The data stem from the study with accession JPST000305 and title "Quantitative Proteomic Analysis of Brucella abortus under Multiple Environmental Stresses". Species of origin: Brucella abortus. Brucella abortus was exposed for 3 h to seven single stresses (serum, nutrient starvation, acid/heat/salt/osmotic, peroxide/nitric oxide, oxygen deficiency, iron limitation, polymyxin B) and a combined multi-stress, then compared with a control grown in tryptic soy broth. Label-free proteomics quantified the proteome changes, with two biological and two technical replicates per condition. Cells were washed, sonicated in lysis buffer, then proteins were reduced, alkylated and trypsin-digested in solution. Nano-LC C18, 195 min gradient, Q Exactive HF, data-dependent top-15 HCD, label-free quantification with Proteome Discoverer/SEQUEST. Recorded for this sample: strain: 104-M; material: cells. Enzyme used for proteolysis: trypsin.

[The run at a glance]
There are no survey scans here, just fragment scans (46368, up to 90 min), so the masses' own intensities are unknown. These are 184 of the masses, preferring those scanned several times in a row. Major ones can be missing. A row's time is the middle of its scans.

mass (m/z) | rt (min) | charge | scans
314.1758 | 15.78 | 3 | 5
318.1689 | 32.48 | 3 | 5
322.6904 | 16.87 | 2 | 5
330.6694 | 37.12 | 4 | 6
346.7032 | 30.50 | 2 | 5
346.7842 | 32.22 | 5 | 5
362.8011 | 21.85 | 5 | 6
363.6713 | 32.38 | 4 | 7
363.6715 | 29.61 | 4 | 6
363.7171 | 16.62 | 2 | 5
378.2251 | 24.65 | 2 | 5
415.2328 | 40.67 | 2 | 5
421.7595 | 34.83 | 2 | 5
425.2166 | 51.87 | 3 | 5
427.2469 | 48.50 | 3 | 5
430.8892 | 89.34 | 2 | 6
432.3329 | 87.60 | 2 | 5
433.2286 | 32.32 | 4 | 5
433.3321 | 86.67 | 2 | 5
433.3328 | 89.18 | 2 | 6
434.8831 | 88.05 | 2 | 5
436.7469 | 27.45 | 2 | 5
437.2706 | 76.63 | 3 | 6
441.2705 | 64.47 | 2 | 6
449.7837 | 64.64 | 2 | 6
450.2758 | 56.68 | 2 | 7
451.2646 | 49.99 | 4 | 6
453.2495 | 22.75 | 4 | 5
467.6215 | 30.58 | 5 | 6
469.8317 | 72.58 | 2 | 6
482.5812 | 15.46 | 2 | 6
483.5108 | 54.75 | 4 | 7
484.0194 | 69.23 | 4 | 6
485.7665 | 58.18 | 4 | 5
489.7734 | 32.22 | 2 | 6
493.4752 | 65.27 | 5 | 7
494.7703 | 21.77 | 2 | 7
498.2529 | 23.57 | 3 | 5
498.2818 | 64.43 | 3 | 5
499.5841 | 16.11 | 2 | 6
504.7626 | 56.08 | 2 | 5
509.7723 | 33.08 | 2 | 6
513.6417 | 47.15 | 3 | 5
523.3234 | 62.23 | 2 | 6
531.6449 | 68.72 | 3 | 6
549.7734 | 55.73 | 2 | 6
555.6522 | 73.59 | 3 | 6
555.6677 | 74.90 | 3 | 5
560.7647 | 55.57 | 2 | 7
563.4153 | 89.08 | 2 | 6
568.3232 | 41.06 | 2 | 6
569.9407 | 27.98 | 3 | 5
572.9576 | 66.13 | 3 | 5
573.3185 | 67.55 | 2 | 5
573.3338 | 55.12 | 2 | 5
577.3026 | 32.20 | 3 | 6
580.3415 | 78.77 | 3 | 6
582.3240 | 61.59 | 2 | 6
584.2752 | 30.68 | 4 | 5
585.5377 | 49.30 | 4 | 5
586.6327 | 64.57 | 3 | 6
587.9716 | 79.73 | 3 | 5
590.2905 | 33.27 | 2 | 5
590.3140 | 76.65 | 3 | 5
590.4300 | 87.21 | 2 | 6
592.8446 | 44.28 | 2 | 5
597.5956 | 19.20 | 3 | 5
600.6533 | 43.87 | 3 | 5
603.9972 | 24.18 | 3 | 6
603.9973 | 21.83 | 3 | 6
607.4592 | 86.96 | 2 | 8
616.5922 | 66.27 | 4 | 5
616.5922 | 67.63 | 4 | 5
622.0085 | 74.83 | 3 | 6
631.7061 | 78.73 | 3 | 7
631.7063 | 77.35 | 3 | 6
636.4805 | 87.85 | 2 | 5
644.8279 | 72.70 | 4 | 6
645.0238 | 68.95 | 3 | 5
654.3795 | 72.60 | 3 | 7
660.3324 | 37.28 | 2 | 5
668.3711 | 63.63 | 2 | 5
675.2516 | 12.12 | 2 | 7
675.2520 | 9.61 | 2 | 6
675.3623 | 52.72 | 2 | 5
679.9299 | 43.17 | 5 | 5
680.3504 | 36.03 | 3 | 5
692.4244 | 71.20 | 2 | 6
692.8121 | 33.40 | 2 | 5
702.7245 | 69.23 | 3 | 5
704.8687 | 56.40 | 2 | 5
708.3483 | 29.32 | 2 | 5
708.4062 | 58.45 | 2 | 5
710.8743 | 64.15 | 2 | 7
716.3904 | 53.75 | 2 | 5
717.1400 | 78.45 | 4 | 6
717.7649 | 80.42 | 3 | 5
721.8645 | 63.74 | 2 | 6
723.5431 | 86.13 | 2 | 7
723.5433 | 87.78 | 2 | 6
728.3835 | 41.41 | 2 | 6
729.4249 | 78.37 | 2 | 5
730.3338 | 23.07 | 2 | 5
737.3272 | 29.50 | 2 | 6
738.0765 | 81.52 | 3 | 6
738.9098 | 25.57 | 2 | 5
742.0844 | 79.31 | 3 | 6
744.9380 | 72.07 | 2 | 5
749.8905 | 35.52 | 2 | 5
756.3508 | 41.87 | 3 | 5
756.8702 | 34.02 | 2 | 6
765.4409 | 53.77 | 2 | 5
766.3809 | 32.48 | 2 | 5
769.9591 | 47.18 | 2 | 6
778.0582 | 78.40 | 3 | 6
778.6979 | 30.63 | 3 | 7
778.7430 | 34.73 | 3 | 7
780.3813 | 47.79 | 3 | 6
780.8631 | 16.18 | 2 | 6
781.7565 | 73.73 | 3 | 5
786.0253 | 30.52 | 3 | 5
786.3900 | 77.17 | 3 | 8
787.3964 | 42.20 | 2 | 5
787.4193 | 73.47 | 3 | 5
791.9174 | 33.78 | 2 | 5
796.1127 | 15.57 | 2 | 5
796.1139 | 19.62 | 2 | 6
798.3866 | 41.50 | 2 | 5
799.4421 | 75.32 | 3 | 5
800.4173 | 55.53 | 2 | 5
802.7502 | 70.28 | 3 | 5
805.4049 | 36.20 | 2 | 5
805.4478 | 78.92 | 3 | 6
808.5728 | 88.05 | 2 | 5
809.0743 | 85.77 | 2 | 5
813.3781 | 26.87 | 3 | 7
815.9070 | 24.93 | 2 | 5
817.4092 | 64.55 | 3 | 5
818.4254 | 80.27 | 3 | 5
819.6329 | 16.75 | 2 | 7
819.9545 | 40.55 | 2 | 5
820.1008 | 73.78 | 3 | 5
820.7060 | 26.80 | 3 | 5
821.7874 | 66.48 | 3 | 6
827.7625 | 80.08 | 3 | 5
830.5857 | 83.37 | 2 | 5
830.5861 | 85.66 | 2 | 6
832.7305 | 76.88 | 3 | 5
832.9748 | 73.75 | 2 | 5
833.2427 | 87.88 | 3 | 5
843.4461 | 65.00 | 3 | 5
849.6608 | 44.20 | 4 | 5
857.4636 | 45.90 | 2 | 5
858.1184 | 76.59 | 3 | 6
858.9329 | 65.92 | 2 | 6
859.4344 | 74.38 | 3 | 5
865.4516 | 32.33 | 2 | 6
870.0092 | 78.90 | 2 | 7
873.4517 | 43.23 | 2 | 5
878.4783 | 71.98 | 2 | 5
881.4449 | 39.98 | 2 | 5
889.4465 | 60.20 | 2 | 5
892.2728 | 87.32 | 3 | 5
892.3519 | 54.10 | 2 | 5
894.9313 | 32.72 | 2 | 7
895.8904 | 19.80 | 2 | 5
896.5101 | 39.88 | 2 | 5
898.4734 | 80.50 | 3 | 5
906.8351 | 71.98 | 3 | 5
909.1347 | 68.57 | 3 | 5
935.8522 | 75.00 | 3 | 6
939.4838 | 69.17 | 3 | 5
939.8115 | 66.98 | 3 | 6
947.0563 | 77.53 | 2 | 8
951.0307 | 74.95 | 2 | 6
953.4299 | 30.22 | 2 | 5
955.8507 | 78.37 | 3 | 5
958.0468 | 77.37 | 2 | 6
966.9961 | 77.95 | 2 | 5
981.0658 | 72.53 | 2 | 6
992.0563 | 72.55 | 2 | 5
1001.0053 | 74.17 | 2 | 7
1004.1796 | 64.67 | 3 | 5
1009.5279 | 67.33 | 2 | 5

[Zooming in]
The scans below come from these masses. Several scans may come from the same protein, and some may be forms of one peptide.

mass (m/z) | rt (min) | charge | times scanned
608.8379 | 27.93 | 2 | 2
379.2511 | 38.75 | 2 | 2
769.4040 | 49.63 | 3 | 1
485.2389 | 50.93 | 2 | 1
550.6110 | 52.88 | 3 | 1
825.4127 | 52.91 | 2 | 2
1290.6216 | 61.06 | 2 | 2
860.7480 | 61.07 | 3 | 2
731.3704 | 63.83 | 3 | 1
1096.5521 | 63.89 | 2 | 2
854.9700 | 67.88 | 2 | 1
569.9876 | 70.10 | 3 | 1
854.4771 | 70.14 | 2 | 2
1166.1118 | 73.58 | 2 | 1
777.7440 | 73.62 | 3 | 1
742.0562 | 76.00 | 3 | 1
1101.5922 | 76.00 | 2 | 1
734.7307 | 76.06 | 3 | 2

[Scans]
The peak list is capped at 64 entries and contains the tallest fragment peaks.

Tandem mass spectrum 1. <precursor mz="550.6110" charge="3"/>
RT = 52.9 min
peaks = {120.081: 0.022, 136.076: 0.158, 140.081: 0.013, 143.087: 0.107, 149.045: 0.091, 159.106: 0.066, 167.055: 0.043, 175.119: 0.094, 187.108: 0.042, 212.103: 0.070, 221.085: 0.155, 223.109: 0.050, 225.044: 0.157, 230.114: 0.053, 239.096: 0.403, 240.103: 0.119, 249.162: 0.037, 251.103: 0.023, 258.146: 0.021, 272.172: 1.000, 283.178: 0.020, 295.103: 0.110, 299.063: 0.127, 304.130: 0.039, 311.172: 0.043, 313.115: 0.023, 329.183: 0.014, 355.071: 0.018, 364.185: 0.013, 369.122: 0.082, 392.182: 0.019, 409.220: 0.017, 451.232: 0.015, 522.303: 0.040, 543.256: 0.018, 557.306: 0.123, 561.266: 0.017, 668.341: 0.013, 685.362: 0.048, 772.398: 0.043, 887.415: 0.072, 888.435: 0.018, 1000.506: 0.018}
Matches:
1. AASVASYLDSQGIDPR	secure, 99%
Protein: OmpA family protein (BruAb1_1209, Q57CT7)
Peak annotations: {"175.119": "y1", "272.172": "y2", "557.306": "y5", "685.362": "y6", "772.398": "y7", "887.415": "y8", "1000.506": "y9", "230.114": "b3", "329.183": "b4", "668.341": "y6-17", "212.103": "b3-18", "311.172": "b4-18", "187.108": "internal SV", "223.109": "internal SY-28", "251.103": "internal SY", "258.146": "internal ASV", "364.185": "internal SYL", "392.182": "internal YLD", "136.076": "immonium Y"}

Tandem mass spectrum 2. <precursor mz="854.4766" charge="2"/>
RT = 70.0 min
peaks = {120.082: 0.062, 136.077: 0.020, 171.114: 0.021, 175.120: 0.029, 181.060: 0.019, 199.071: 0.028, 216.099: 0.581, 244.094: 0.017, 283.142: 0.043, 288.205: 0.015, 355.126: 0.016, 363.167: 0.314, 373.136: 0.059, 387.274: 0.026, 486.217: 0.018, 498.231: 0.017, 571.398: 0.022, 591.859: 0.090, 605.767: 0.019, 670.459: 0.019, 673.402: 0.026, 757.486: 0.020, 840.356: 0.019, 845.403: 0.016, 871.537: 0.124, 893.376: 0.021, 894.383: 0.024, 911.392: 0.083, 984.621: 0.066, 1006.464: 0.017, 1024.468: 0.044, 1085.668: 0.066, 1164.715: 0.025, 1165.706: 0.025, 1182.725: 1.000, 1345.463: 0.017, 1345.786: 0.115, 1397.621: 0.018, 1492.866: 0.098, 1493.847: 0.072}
Matches:
1. SQFYPTLNSVAIVLR	secure, 99%
Protein: OmpA family protein (BruAb1_1209, Q57CT7)
Peak annotations: {"175.120": "y1", "288.205": "y2", "387.274": "y3", "571.398": "y5", "670.459": "y6", "757.486": "y7", "871.537": "y8", "984.621": "y9", "1085.668": "y10", "1182.725": "y11", "591.859": "y11^2", "1345.786": "y12", "673.402": "y12^2", "1492.866": "y13", "216.099": "b2", "363.167": "b3", "1164.715": "y11-18", "1165.706": "y11-17", "199.071": "b2-17", "171.114": "internal VA", "120.082": "immonium F", "136.077": "immonium Y"}

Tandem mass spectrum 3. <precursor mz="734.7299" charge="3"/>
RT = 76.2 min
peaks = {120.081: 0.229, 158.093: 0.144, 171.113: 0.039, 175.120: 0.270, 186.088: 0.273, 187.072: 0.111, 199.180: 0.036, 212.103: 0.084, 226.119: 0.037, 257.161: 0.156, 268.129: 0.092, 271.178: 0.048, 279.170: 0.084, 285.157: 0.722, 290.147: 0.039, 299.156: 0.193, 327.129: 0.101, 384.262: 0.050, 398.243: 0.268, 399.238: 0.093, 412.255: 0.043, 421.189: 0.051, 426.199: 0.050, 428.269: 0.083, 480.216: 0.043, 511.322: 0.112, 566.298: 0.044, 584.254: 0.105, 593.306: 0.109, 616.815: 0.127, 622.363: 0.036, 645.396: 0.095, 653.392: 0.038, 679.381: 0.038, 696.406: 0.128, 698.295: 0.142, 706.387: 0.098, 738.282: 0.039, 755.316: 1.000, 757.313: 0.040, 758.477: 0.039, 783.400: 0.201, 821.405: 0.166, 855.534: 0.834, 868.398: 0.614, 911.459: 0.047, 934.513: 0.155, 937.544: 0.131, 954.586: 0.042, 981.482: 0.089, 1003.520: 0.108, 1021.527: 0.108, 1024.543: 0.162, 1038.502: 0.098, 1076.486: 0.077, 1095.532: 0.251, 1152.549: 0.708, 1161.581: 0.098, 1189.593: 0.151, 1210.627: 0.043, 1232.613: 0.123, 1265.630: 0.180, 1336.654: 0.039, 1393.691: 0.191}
Matches:
1. NAVLIGAGIGALGGGLIGNYMDR	secure, 99%
Protein: OmpA family protein (BruAb1_1209, Q57CT7)
Peak annotations: {"175.120": "y1", "290.147": "y2", "421.189": "y3", "584.254": "y4", "698.295": "y5", "755.316": "y6", "868.398": "y7", "981.482": "y8", "1038.502": "y9", "1095.532": "y10", "1152.549": "y11", "1265.630": "y12", "1336.654": "y13", "1393.691": "y14", "186.088": "b2", "285.157": "b3", "398.243": "b4", "511.322": "b5", "696.406": "b8", "937.544": "b11", "738.282": "y6-17", "268.129": "b3-17", "622.363": "b7-17", "679.381": "b8-17", "158.093": "a2", "257.161": "a3", "171.113": "internal AV"}

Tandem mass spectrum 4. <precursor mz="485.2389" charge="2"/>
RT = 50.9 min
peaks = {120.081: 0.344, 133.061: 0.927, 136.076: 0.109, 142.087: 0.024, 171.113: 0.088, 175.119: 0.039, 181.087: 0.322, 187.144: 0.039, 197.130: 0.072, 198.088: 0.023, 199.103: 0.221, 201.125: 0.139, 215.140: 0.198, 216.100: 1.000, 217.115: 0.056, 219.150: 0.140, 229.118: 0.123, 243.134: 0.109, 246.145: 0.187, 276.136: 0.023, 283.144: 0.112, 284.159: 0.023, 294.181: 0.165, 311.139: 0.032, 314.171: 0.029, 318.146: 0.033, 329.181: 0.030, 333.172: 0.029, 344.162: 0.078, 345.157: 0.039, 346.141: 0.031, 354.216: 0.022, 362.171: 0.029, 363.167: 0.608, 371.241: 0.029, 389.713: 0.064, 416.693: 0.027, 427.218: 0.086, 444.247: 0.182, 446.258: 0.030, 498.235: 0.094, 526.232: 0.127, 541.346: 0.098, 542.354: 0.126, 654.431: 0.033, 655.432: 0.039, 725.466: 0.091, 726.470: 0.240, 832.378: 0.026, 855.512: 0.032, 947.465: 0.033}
Against scan 2, this peptide measures about 738.48 Da lighter. The peaks in common include that scan's b2 and b3. Moved by the same mass: scan 2's y8 to 133.061 (y1 here), y9 to 246.145 (y2 here), y11 to 444.247 (y4 here).
Matches:
1. SQFYPTLN	secure, 98%
Protein: OmpA family protein (BruAb1_1209, Q57CT7)
Peak annotations: {"133.061": "y1", "246.145": "y2", "444.247": "y4", "216.100": "b2", "363.167": "b3", "526.232": "b4", "229.118": "y2-17", "329.181": "y3-18", "427.218": "y4-17", "198.088": "b2-18", "345.157": "b3-18", "346.141": "b3-17", "498.235": "a4", "187.144": "internal TL-28", "197.130": "internal TL-18", "215.140": "internal TL", "276.136": "internal QF", "283.144": "internal FY-28", "311.139": "internal FY", "344.162": "internal YPT-18", "362.171": "internal YPT", "120.081": "immonium F", "136.076": "immonium Y"}

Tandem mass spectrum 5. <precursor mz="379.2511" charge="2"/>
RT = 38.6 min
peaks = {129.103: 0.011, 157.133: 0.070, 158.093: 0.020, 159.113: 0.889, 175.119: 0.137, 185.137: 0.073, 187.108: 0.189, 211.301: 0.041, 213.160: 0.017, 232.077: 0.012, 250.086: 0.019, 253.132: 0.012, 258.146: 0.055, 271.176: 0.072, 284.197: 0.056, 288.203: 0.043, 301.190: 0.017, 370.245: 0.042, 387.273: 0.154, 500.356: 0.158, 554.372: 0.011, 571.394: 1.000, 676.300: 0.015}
Relative to scan 2, this peptide measures about 950.45 Da lighter. The peaks in common include that scan's y1, y2, y3 and y5.
Matches:
1. SVAIVLR	secure, 99%
Protein: OmpA family protein (BruAb1_1209, Q57CT7)
Peak annotations: {"175.119": "y1", "288.203": "y2", "387.273": "y3", "500.356": "y4", "571.394": "y5", "187.108": "b2", "258.146": "b3", "158.093": "y1-17", "271.176": "y2-17", "554.372": "y5-17", "159.113": "a2", "370.245": "prec-18^2", "213.160": "internal IV", "284.197": "internal VAI"}

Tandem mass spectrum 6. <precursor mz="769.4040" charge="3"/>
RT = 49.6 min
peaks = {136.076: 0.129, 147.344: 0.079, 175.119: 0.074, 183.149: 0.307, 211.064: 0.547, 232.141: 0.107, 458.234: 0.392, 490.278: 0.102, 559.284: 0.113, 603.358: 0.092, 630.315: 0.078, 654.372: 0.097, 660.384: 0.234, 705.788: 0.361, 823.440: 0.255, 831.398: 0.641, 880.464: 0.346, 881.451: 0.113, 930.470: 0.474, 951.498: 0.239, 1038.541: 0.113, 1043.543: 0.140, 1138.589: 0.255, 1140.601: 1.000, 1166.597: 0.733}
Matches:
1. RFSVIGYGASQPIVSNATPEGR	secure, 99%
Protein: OmpA family protein (BruAb1_1209, Q57CT7)
Peak annotations: {"175.119": "y1", "232.141": "y2", "458.234": "y4", "559.284": "y5", "630.315": "y6", "831.398": "y8", "930.470": "y9", "1043.543": "y10", "1140.601": "y11", "490.278": "b4", "603.358": "b5", "660.384": "b6", "823.440": "b7", "880.464": "b8", "951.498": "b9", "1038.541": "b10", "1166.597": "b11", "136.076": "immonium Y"}

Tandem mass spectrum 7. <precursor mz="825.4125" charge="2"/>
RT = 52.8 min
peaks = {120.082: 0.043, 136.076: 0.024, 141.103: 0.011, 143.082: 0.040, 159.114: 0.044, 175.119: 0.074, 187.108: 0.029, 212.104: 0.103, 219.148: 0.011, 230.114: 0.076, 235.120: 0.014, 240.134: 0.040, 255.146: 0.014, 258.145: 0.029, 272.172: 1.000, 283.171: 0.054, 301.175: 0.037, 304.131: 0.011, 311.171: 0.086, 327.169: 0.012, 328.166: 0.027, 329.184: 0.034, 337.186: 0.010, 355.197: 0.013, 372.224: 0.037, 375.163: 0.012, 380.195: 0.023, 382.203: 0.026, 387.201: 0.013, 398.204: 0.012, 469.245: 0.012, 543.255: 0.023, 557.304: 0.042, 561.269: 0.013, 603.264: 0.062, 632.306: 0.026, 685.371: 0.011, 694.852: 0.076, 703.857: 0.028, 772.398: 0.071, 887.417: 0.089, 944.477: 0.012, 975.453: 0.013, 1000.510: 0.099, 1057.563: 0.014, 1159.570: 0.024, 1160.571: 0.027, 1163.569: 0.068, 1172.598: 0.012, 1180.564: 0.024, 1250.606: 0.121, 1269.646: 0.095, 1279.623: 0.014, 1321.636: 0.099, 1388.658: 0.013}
Same neutral mass as scan 1, at another charge and at about the same time. The peaks in common include scan 1's b4, y1, y2, y5, y6, y7, y8 and y9.
Matches:
1. AASVASYLDSQGIDPR	secure, 99%
Protein: OmpA family protein (BruAb1_1209, Q57CT7)
Peak annotations: {"175.119": "y1", "272.172": "y2", "387.201": "y3", "557.304": "y5", "685.371": "y6", "772.398": "y7", "887.417": "y8", "1000.510": "y9", "1163.569": "y10", "1250.606": "y11", "1321.636": "y12", "143.082": "b2", "230.114": "b3", "329.184": "b4", "255.146": "y2-17", "212.104": "b3-18", "311.171": "b4-18", "469.245": "b6-18", "632.306": "b7-18", "159.114": "internal SV-28", "187.108": "internal SV", "240.134": "internal ASV-18", "258.145": "internal ASV", "136.076": "immonium Y"}

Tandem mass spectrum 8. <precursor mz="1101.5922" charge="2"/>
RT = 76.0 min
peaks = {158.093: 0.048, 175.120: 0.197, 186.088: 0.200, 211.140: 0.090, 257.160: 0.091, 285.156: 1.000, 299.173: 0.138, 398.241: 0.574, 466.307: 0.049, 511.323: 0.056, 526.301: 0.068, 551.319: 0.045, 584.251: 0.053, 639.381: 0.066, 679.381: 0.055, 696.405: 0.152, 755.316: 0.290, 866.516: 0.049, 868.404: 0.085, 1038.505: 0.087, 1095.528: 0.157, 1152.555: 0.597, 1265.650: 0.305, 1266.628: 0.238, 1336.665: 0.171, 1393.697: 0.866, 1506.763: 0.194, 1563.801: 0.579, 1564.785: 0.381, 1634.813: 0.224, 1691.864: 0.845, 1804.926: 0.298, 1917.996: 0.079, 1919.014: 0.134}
Same neutral mass as scan 3, at another charge and at about the same time. The peaks in common include that scan's y6, y7, y9, y10, y11, y12, y13 and y14.
Matches:
1. NAVLIGAGIGALGGGLIGNYMDR	secure, 99%
Protein: OmpA family protein (BruAb1_1209, Q57CT7)
Peak annotations: {"175.120": "y1", "584.251": "y4", "755.316": "y6", "868.404": "y7", "1038.505": "y9", "1095.528": "y10", "1152.555": "y11", "1265.650": "y12", "1336.665": "y13", "1393.697": "y14", "1506.763": "y15", "1563.801": "y16", "1634.813": "y17", "1691.864": "y18", "1804.926": "y19", "1917.996": "y20", "186.088": "b2", "285.156": "b3", "398.241": "b4", "511.323": "b5", "639.381": "b7", "696.405": "b8", "866.516": "b10", "551.319": "b6-17", "679.381": "b8-17", "158.093": "a2", "257.160": "a3", "299.173": "internal IGAG", "1919.014": "y20 13C"}

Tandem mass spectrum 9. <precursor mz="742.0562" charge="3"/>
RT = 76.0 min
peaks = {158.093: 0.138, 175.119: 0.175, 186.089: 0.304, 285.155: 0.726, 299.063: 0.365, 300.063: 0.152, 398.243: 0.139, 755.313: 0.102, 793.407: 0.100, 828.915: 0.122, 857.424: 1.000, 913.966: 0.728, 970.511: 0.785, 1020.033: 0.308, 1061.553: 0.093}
Matches:
1. NAVLIGAGIGALGGGLIGNYMDR with a sodium ion in place of a proton (+21.982 Da) (unlocalised)	uncertain, 40%
Protein: OmpA family protein (BruAb1_1209, Q57CT7), if the peptide is right
Peak annotations: {"175.119": "y1", "793.407": "y16^2", "828.915": "y17^2", "857.424": "y18^2", "913.966": "y19^2", "970.511": "y20^2", "1020.033": "y21^2", "186.089": "b2", "285.155": "b3", "398.243": "b4", "158.093": "a2"}

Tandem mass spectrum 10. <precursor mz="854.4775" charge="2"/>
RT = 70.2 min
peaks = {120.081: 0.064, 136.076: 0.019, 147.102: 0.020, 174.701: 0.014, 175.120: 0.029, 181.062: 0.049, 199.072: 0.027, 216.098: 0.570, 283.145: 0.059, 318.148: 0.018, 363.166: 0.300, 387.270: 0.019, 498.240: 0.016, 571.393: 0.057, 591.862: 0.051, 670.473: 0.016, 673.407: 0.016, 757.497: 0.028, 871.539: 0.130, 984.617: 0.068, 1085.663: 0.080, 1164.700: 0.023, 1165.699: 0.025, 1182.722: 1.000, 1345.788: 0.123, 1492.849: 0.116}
The same precursor as scan 2 and at about the same time. The peaks in common include that scan's y8, y9, y10, y11, y11^2, y12, y12^2 and y13.
Matches:
1. SQFYPTLNSVAIVLR	secure, 99%
Protein: OmpA family protein (BruAb1_1209, Q57CT7)
Peak annotations: {"175.120": "y1", "387.270": "y3", "571.393": "y5", "670.473": "y6", "757.497": "y7", "871.539": "y8", "984.617": "y9", "1085.663": "y10", "1182.722": "y11", "591.862": "y11^2", "1345.788": "y12", "673.407": "y12^2", "1492.849": "y13", "216.098": "b2", "363.166": "b3", "1164.700": "y11-18", "1165.699": "y11-17", "199.072": "b2-17", "120.081": "immonium F", "136.076": "immonium Y"}

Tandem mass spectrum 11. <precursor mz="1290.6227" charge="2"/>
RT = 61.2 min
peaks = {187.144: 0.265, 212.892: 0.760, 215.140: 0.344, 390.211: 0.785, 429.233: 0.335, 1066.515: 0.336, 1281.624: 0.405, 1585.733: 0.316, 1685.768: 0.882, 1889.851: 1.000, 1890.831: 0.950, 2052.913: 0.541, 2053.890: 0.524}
Matches:
1. TLVDVYGFTDSTGSASYNQALSQR	probable, 90%
Protein: OmpA family protein (BruAb1_1209, Q57CT7)
Peak annotations: {"390.211": "y3", "1066.515": "y9", "1281.624": "y12", "1685.768": "y16", "1889.851": "y18", "2052.913": "y19", "215.140": "b2", "429.233": "b4", "187.144": "a2"}

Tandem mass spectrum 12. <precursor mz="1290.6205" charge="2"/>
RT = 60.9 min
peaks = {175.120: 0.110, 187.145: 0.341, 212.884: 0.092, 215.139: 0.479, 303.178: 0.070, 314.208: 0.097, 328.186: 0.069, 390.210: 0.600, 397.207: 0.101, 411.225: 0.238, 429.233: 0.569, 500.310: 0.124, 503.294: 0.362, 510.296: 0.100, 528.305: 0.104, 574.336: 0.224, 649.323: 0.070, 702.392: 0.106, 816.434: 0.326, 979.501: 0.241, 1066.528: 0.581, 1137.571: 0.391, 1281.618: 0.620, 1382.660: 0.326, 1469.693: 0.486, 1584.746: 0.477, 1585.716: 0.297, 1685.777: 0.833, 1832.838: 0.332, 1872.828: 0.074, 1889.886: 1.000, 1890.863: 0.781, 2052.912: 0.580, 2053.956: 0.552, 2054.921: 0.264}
The same precursor as scan 11 and at about the same time. Shared peaks include scan 11's b2, b4, y3, y9, y12, y16, y18 and y19.
Matches:
1. TLVDVYGFTDSTGSASYNQALSQR	secure, 99%
Protein: OmpA family protein (BruAb1_1209, Q57CT7)
Peak annotations: {"175.120": "y1", "303.178": "y2", "390.210": "y3", "503.294": "y4", "574.336": "y5", "702.392": "y6", "816.434": "y7", "979.501": "y8", "1066.528": "y9", "1137.571": "y10", "1281.618": "y12", "1382.660": "y13", "1469.693": "y14", "1584.746": "y15", "1685.777": "y16", "1832.838": "y17", "1889.886": "y18", "2052.912": "y19", "215.139": "b2", "314.208": "b3", "429.233": "b4", "528.305": "b5", "1872.828": "y18-17", "411.225": "b4-18", "510.296": "b5-18", "187.145": "a2", "500.310": "a5", "328.186": "internal LVD"}

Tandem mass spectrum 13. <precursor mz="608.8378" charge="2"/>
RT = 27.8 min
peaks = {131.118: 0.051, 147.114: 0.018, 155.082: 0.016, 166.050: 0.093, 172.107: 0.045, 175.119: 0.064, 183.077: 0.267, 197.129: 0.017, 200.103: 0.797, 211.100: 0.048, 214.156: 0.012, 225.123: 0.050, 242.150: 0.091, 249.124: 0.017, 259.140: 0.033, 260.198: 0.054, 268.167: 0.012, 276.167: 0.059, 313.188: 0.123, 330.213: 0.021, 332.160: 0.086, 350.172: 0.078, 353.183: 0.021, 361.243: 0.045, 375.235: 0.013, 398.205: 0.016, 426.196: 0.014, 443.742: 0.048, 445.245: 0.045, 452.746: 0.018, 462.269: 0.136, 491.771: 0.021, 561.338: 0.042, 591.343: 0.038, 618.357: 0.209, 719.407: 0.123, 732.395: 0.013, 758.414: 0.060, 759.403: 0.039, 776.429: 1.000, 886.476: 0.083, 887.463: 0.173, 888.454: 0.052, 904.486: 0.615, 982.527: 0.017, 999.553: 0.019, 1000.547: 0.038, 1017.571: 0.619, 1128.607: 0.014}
Matches:
1. AQLQGTGVSVTR	secure, 99%
Protein: OmpA family protein (BruAb1_1209, Q57CT7)
Peak annotations: {"175.119": "y1", "276.167": "y2", "375.235": "y3", "462.269": "y4", "561.338": "y5", "618.357": "y6", "719.407": "y7", "776.429": "y8", "904.486": "y9", "452.746": "y9^2", "1017.571": "y10", "200.103": "b2", "313.188": "b3", "259.140": "y2-17", "445.245": "y4-17", "758.414": "y8-18", "759.403": "y8-17", "886.476": "y9-18", "887.463": "y9-17", "443.742": "y9-18^2", "999.553": "y10-18", "1000.547": "y10-17", "1128.607": "y11-17", "183.077": "b2-17", "172.107": "a2", "214.156": "internal QL-28", "242.150": "internal QL"}

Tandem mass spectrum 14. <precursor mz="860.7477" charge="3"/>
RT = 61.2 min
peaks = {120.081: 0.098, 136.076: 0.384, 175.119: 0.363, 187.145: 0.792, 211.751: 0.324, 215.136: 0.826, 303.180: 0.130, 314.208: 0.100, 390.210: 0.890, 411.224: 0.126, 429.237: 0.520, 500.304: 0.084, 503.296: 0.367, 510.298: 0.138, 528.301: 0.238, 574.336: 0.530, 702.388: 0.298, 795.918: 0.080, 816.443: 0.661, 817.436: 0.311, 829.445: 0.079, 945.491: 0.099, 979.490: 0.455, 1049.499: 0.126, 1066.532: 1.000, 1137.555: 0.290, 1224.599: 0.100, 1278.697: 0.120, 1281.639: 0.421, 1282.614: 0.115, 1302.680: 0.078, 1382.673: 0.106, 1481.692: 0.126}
The same neutral mass as scan 12, in a different charge state and at about the same time. Recurring here: that scan's y5, y6, y7, y8, y9, y10, y12 and y13.
Matches:
1. TLVDVYGFTDSTGSASYNQALSQR	secure, 99%
Protein: OmpA family protein (BruAb1_1209, Q57CT7)
Peak annotations: {"175.119": "y1", "303.180": "y2", "390.210": "y3", "503.296": "y4", "574.336": "y5", "702.388": "y6", "816.443": "y7", "979.490": "y8", "1066.532": "y9", "1137.555": "y10", "1224.599": "y11", "1281.639": "y12", "1382.673": "y13", "215.136": "b2", "314.208": "b3", "429.237": "b4", "528.301": "b5", "1049.499": "y9-17", "411.224": "b4-18", "510.298": "b5-18", "187.145": "a2", "120.081": "immonium F", "136.076": "immonium Y"}

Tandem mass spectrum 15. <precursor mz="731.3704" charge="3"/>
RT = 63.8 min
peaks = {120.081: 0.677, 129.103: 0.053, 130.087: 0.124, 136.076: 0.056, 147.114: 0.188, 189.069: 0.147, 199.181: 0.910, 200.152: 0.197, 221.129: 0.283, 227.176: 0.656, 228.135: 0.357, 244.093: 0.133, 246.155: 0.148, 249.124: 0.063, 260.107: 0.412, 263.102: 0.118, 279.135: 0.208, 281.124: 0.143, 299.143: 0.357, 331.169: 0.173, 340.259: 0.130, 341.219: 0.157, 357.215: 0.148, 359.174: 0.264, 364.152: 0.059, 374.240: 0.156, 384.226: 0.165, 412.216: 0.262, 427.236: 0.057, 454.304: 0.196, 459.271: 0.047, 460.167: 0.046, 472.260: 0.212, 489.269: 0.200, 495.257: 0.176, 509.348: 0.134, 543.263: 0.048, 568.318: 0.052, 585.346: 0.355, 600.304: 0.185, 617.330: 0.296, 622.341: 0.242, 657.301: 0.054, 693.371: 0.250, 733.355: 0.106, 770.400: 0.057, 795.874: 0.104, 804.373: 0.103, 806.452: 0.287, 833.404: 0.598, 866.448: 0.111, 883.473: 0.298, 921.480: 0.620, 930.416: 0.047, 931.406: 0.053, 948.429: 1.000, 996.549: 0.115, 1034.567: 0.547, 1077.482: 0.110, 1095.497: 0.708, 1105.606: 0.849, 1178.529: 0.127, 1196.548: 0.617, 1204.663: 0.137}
Matches:
1. IILNMPSNITFDTDQDQVK	secure, 99%
Protein: OmpA family protein (BruAb1_1209, Q57CT7)
Peak annotations: {"147.114": "y1", "374.240": "y3", "489.269": "y4", "617.330": "y5", "833.404": "y7", "948.429": "y8", "1095.497": "y9", "1196.548": "y10", "804.373": "y14^2", "227.176": "b2", "340.259": "b3", "454.304": "b4", "585.346": "b5", "883.473": "b8", "996.549": "b9", "129.103": "y1-18", "130.087": "y1-17", "357.215": "y3-17", "600.304": "y5-17", "930.416": "y8-18", "931.406": "y8-17", "1077.482": "y9-18", "1178.529": "y10-18", "795.874": "y14-17^2", "568.318": "b5-17", "866.448": "b8-17", "199.181": "a2", "221.129": "internal TF-28", "228.135": "internal LN", "244.093": "internal DQ", "249.124": "internal TF", "263.102": "internal FD", "341.219": "internal ILN", "359.174": "internal LNM", "364.152": "internal TFD", "460.167": "internal DTDQ", "472.260": "internal ILNM", "120.081": "immonium F"}

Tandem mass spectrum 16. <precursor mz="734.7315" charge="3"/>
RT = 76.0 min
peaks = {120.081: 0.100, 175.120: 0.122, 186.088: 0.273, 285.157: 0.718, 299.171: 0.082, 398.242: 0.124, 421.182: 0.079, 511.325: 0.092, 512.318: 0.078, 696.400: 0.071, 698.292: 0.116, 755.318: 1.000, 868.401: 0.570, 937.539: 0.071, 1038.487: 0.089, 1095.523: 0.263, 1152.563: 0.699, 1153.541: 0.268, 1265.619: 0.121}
The same neutral mass as scan 8, at another charge and at about the same time. The peaks in common include that scan's b5, b8, y1, y6, y7, y9, y10 and y11.
Matches:
1. NAVLIGAGIGALGGGLIGNYMDR	secure, 99%
Protein: OmpA family protein (BruAb1_1209, Q57CT7)
Peak annotations: {"175.120": "y1", "421.182": "y3", "698.292": "y5", "755.318": "y6", "868.401": "y7", "1038.487": "y9", "1095.523": "y10", "1152.563": "y11", "1265.619": "y12", "186.088": "b2", "285.157": "b3", "398.242": "b4", "511.325": "b5", "696.400": "b8", "937.539": "b11", "299.171": "internal IGAG"}

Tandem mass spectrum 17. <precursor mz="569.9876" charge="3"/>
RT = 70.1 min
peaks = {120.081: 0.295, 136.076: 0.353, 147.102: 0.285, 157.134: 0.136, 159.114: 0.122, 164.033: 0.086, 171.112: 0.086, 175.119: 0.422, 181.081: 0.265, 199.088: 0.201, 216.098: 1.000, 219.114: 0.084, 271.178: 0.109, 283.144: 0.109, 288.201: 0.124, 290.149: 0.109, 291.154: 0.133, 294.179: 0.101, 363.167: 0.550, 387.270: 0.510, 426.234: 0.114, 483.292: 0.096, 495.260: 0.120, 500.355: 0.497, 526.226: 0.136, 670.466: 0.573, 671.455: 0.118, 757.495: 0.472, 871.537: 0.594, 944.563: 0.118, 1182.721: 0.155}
The same neutral mass as scan 10, at another charge and at about the same time. Shared peaks include that scan's b2, b3, y1, y3, y6, y7, y8 and y11.
Matches:
1. SQFYPTLNSVAIVLR	secure, 99%
Protein: OmpA family protein (BruAb1_1209, Q57CT7)
Peak annotations: {"175.119": "y1", "288.201": "y2", "387.270": "y3", "500.355": "y4", "670.466": "y6", "757.495": "y7", "871.537": "y8", "1182.721": "y11", "216.098": "b2", "363.167": "b3", "526.226": "b4", "271.178": "y2-17", "171.112": "internal VA", "426.234": "internal PTLN", "120.081": "immonium F", "136.076": "immonium Y"}

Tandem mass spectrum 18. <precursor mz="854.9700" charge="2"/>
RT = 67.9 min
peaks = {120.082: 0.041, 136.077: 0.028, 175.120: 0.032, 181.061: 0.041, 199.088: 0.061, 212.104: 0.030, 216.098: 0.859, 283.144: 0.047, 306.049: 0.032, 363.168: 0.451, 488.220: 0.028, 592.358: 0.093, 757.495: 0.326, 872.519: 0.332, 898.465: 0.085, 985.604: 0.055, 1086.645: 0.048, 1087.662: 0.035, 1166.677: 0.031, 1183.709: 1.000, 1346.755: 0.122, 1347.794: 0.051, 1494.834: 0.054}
Against scan 17, this peptide measures about 0.98 Da heavier. Recurring here: that scan's b2, b3, y1 and y7. Moved by the same mass: scan 17's y8 to 872.519, y11 to 1183.709.
Matches:
1. SQFYPTLN[Deamidated]SVAIVLR	secure, 99%
Protein: OmpA family protein (BruAb1_1209, Q57CT7)
Peak annotations: {"175.120": "y1", "757.495": "y7", "872.519": "y8", "985.604": "y9", "1086.645": "y10", "1183.709": "y11", "592.358": "y11^2", "216.098": "b2", "363.168": "b3", "1166.677": "y11-17", "120.082": "immonium F", "136.077": "immonium Y"}

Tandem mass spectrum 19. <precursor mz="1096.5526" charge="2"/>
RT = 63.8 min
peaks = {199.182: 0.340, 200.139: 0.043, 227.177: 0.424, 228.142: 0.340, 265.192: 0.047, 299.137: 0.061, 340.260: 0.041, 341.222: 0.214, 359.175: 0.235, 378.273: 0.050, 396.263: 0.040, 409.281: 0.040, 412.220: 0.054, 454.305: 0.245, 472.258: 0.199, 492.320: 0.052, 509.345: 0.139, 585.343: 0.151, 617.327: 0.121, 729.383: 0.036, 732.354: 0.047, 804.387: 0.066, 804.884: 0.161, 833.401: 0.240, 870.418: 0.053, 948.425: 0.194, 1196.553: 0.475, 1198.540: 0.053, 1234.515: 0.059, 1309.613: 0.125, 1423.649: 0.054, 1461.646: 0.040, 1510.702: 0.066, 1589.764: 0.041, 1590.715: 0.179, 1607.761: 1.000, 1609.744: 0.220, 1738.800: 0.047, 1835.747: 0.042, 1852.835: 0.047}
The same neutral mass as scan 15, at another charge and at about the same time. Recurring here: that scan's b3, b4, b5, y5, y7, y8, y10 and y14^2.
Matches:
1. IILNMPSNITFDTDQDQVK	secure, 99%
Protein: OmpA family protein (BruAb1_1209, Q57CT7)
Peak annotations: {"617.327": "y5", "732.354": "y6", "833.401": "y7", "948.425": "y8", "1196.553": "y10", "1309.613": "y11", "1423.649": "y12", "1510.702": "y13", "1607.761": "y14", "804.387": "y14^2", "1738.800": "y15", "1852.835": "y16", "227.177": "b2", "340.260": "b3", "454.305": "b4", "585.343": "b5", "1589.764": "y14-18", "1590.715": "y14-17", "199.182": "a2", "299.137": "internal PSN", "341.222": "internal ILN", "359.175": "internal LNM", "412.220": "internal PSNI", "472.258": "internal ILNM"}

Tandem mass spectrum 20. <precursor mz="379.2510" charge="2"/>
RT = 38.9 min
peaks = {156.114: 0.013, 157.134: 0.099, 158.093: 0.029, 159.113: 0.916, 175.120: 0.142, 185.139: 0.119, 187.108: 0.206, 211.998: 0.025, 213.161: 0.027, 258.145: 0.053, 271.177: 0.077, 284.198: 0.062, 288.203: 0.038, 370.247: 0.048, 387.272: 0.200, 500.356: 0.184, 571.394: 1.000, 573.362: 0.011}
The same precursor as scan 5 and at about the same time. The peaks in common include that scan's b2, b3, y1, y2, y3, y4 and y5.
Matches:
1. SVAIVLR	secure, 99%
Protein: OmpA family protein (BruAb1_1209, Q57CT7)
Peak annotations: {"175.120": "y1", "288.203": "y2", "387.272": "y3", "500.356": "y4", "571.394": "y5", "187.108": "b2", "258.145": "b3", "158.093": "y1-17", "271.177": "y2-17", "159.113": "a2", "370.247": "prec-18^2", "213.161": "internal IV", "284.198": "internal VAI"}

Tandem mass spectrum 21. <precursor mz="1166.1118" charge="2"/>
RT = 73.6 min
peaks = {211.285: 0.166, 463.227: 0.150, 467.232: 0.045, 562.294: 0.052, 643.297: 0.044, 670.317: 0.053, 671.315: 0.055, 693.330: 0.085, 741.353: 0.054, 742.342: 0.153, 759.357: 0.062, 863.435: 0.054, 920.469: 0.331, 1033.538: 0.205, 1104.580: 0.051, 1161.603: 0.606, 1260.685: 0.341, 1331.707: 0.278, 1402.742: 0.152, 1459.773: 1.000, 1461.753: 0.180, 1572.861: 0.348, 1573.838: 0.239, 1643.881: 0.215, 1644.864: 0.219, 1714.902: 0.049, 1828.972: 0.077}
Matches:
1. VSNTTGGAAIGAAVGALGGLMVGGSSR	secure, 99%
Protein: OmpA family protein (BruAb1_1209, Q57CT7)
Peak annotations: {"463.227": "y5", "562.294": "y6", "693.330": "y7", "863.435": "y9", "920.469": "y10", "1033.538": "y11", "1104.580": "y12", "1161.603": "y13", "1260.685": "y14", "1331.707": "y15", "1402.742": "y16", "1459.773": "y17", "1572.861": "y18", "1643.881": "y19", "1714.902": "y20", "1828.972": "y22", "759.357": "b9", "670.317": "b8-18", "741.353": "b9-18", "742.342": "b9-17"}

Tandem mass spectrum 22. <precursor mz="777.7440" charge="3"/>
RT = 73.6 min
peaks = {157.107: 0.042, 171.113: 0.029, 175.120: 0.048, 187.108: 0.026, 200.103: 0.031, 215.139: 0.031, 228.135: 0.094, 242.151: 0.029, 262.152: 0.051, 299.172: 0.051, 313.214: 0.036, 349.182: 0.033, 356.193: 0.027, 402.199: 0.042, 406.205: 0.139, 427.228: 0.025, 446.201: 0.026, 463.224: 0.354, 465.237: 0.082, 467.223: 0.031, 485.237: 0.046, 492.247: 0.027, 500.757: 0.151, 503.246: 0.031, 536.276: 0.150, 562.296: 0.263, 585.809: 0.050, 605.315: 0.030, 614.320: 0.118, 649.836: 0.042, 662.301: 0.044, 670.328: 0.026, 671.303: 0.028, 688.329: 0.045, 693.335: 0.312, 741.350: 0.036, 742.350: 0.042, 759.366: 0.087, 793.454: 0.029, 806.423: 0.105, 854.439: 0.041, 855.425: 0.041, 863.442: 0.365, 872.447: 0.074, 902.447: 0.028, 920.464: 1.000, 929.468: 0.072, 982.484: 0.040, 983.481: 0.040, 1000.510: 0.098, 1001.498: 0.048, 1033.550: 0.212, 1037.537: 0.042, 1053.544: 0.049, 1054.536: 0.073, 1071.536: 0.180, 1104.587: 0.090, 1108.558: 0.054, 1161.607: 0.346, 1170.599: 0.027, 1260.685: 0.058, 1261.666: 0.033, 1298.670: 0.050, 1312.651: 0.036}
Same neutral mass as scan 21, in a different charge state and at about the same time. The peaks in common include that scan's y6, y7, y9, y10, y11, y12, y13 and y14.
Matches:
1. VSNTTGGAAIGAAVGALGGLMVGGSSR	secure, 99%
Protein: OmpA family protein (BruAb1_1209, Q57CT7)
Peak annotations: {"175.120": "y1", "262.152": "y2", "349.182": "y3", "406.205": "y4", "463.224": "y5", "562.296": "y6", "693.335": "y7", "806.423": "y8", "863.442": "y9", "920.464": "y10", "1033.550": "y11", "1104.587": "y12", "1161.607": "y13", "1260.685": "y14", "187.108": "b2", "402.199": "b4", "503.246": "b5", "688.329": "b8", "759.366": "b9", "872.447": "b10", "929.468": "b11", "1000.510": "b12", "1071.536": "b13", "1298.670": "b16", "157.107": "y1-18", "446.201": "y5-17", "902.447": "y10-18", "485.237": "b5-18", "671.303": "b8-17", "741.350": "b9-18", "854.439": "b10-18", "855.425": "b10-17", "983.481": "b12-17", "1053.544": "b13-18", "171.113": "internal IG", "200.103": "internal GAA", "228.135": "internal AVG", "242.151": "internal AIG", "299.172": "internal GAAV"}

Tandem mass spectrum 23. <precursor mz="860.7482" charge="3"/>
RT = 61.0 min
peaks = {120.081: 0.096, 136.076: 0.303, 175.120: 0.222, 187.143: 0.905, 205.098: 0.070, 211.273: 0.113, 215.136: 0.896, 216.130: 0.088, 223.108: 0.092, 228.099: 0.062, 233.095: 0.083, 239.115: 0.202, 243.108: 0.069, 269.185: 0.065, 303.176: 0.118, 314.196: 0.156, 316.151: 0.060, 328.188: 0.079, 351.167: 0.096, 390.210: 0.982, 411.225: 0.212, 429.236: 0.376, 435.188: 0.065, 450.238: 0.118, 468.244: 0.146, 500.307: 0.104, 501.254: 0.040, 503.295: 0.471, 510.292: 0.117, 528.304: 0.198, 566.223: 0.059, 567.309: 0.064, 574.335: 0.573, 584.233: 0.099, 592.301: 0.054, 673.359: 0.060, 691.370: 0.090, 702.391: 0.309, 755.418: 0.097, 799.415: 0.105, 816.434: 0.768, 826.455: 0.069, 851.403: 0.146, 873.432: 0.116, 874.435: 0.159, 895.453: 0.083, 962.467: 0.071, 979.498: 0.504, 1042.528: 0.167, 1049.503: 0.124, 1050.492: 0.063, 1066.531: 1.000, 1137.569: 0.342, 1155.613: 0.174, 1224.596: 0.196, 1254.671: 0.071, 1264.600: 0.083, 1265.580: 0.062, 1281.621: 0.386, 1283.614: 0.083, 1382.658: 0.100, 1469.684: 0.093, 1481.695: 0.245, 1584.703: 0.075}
The same precursor as scan 14 and at about the same time. Recurring here: that scan's y6, y7, y8, y9, y10, y11, y12 and y13.
Matches:
1. TLVDVYGFTDSTGSASYNQALSQR	secure, 99%
Protein: OmpA family protein (BruAb1_1209, Q57CT7)
Peak annotations: {"175.120": "y1", "303.176": "y2", "390.210": "y3", "503.295": "y4", "574.335": "y5", "702.391": "y6", "816.434": "y7", "979.498": "y8", "1066.531": "y9", "1137.569": "y10", "1224.596": "y11", "1281.621": "y12", "1382.658": "y13", "429.236": "b4", "528.304": "b5", "691.370": "b6", "895.453": "b8", "799.415": "y7-17", "962.467": "y8-17", "1049.503": "y9-17", "1264.600": "y12-17", "411.225": "b4-18", "510.292": "b5-18", "673.359": "b6-18", "187.143": "a2", "500.307": "a5", "205.098": "internal GF", "243.108": "internal NQ", "328.188": "internal LVD", "435.188": "internal DVYG", "120.081": "immonium F", "136.076": "immonium Y"}

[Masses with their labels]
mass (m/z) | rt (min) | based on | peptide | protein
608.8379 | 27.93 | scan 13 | AQLQGTGVSVTR | OmpA family protein (Q57CT7)
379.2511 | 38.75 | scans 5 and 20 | SVAIVLR | OmpA family protein (Q57CT7)
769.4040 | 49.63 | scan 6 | RFSVIGYGASQPIVSNATPEGR | OmpA family protein (Q57CT7)
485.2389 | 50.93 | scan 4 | SQFYPTLN | OmpA family protein (Q57CT7)
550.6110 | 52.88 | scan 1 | AASVASYLDSQGIDPR | OmpA family protein (Q57CT7)
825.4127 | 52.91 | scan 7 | AASVASYLDSQGIDPR | OmpA family protein (Q57CT7)
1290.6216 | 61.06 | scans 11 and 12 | TLVDVYGFTDSTGSASYNQALSQR | OmpA family protein (Q57CT7)
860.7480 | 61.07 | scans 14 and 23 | TLVDVYGFTDSTGSASYNQALSQR | OmpA family protein (Q57CT7)
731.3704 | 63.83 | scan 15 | IILNMPSNITFDTDQDQVK | OmpA family protein (Q57CT7)
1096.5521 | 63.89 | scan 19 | IILNMPSNITFDTDQDQVK | OmpA family protein (Q57CT7)
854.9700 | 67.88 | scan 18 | SQFYPTLN[Deamidated]SVAIVLR | OmpA family protein (Q57CT7)
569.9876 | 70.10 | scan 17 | SQFYPTLNSVAIVLR | OmpA family protein (Q57CT7)
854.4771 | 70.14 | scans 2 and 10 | SQFYPTLNSVAIVLR | OmpA family protein (Q57CT7)
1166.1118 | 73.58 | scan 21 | VSNTTGGAAIGAAVGALGGLMVGGSSR | OmpA family protein (Q57CT7)
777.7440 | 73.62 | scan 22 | VSNTTGGAAIGAAVGALGGLMVGGSSR | OmpA family protein (Q57CT7)
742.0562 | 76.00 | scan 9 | NAVLIGAGIGALGGGLIGNYMDR, carrying a sodium ion in place of a proton (+21.982 Da) at an undetermined site (only a guess) | OmpA family protein (Q57CT7), if the peptide is right
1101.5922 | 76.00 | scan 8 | NAVLIGAGIGALGGGLIGNYMDR | OmpA family protein (Q57CT7)
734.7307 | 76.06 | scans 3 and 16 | NAVLIGAGIGALGGGLIGNYMDR | OmpA family protein (Q57CT7)

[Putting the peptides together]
- Scans 1, 2, 3, 4, 5, 6, 7, 8, 10, 11, 12, 13, 14, 15, 16, 17, 18, 19, 20, 21, 22 and 23: 10 peptides of OmpA family protein (BruAb1_1209, Q57CT7). These scans cover residues 29-55, 59-81, 88-99, 104-137, 142-165 and 167-204 of its 220 residues. Scan 9 may belong here too.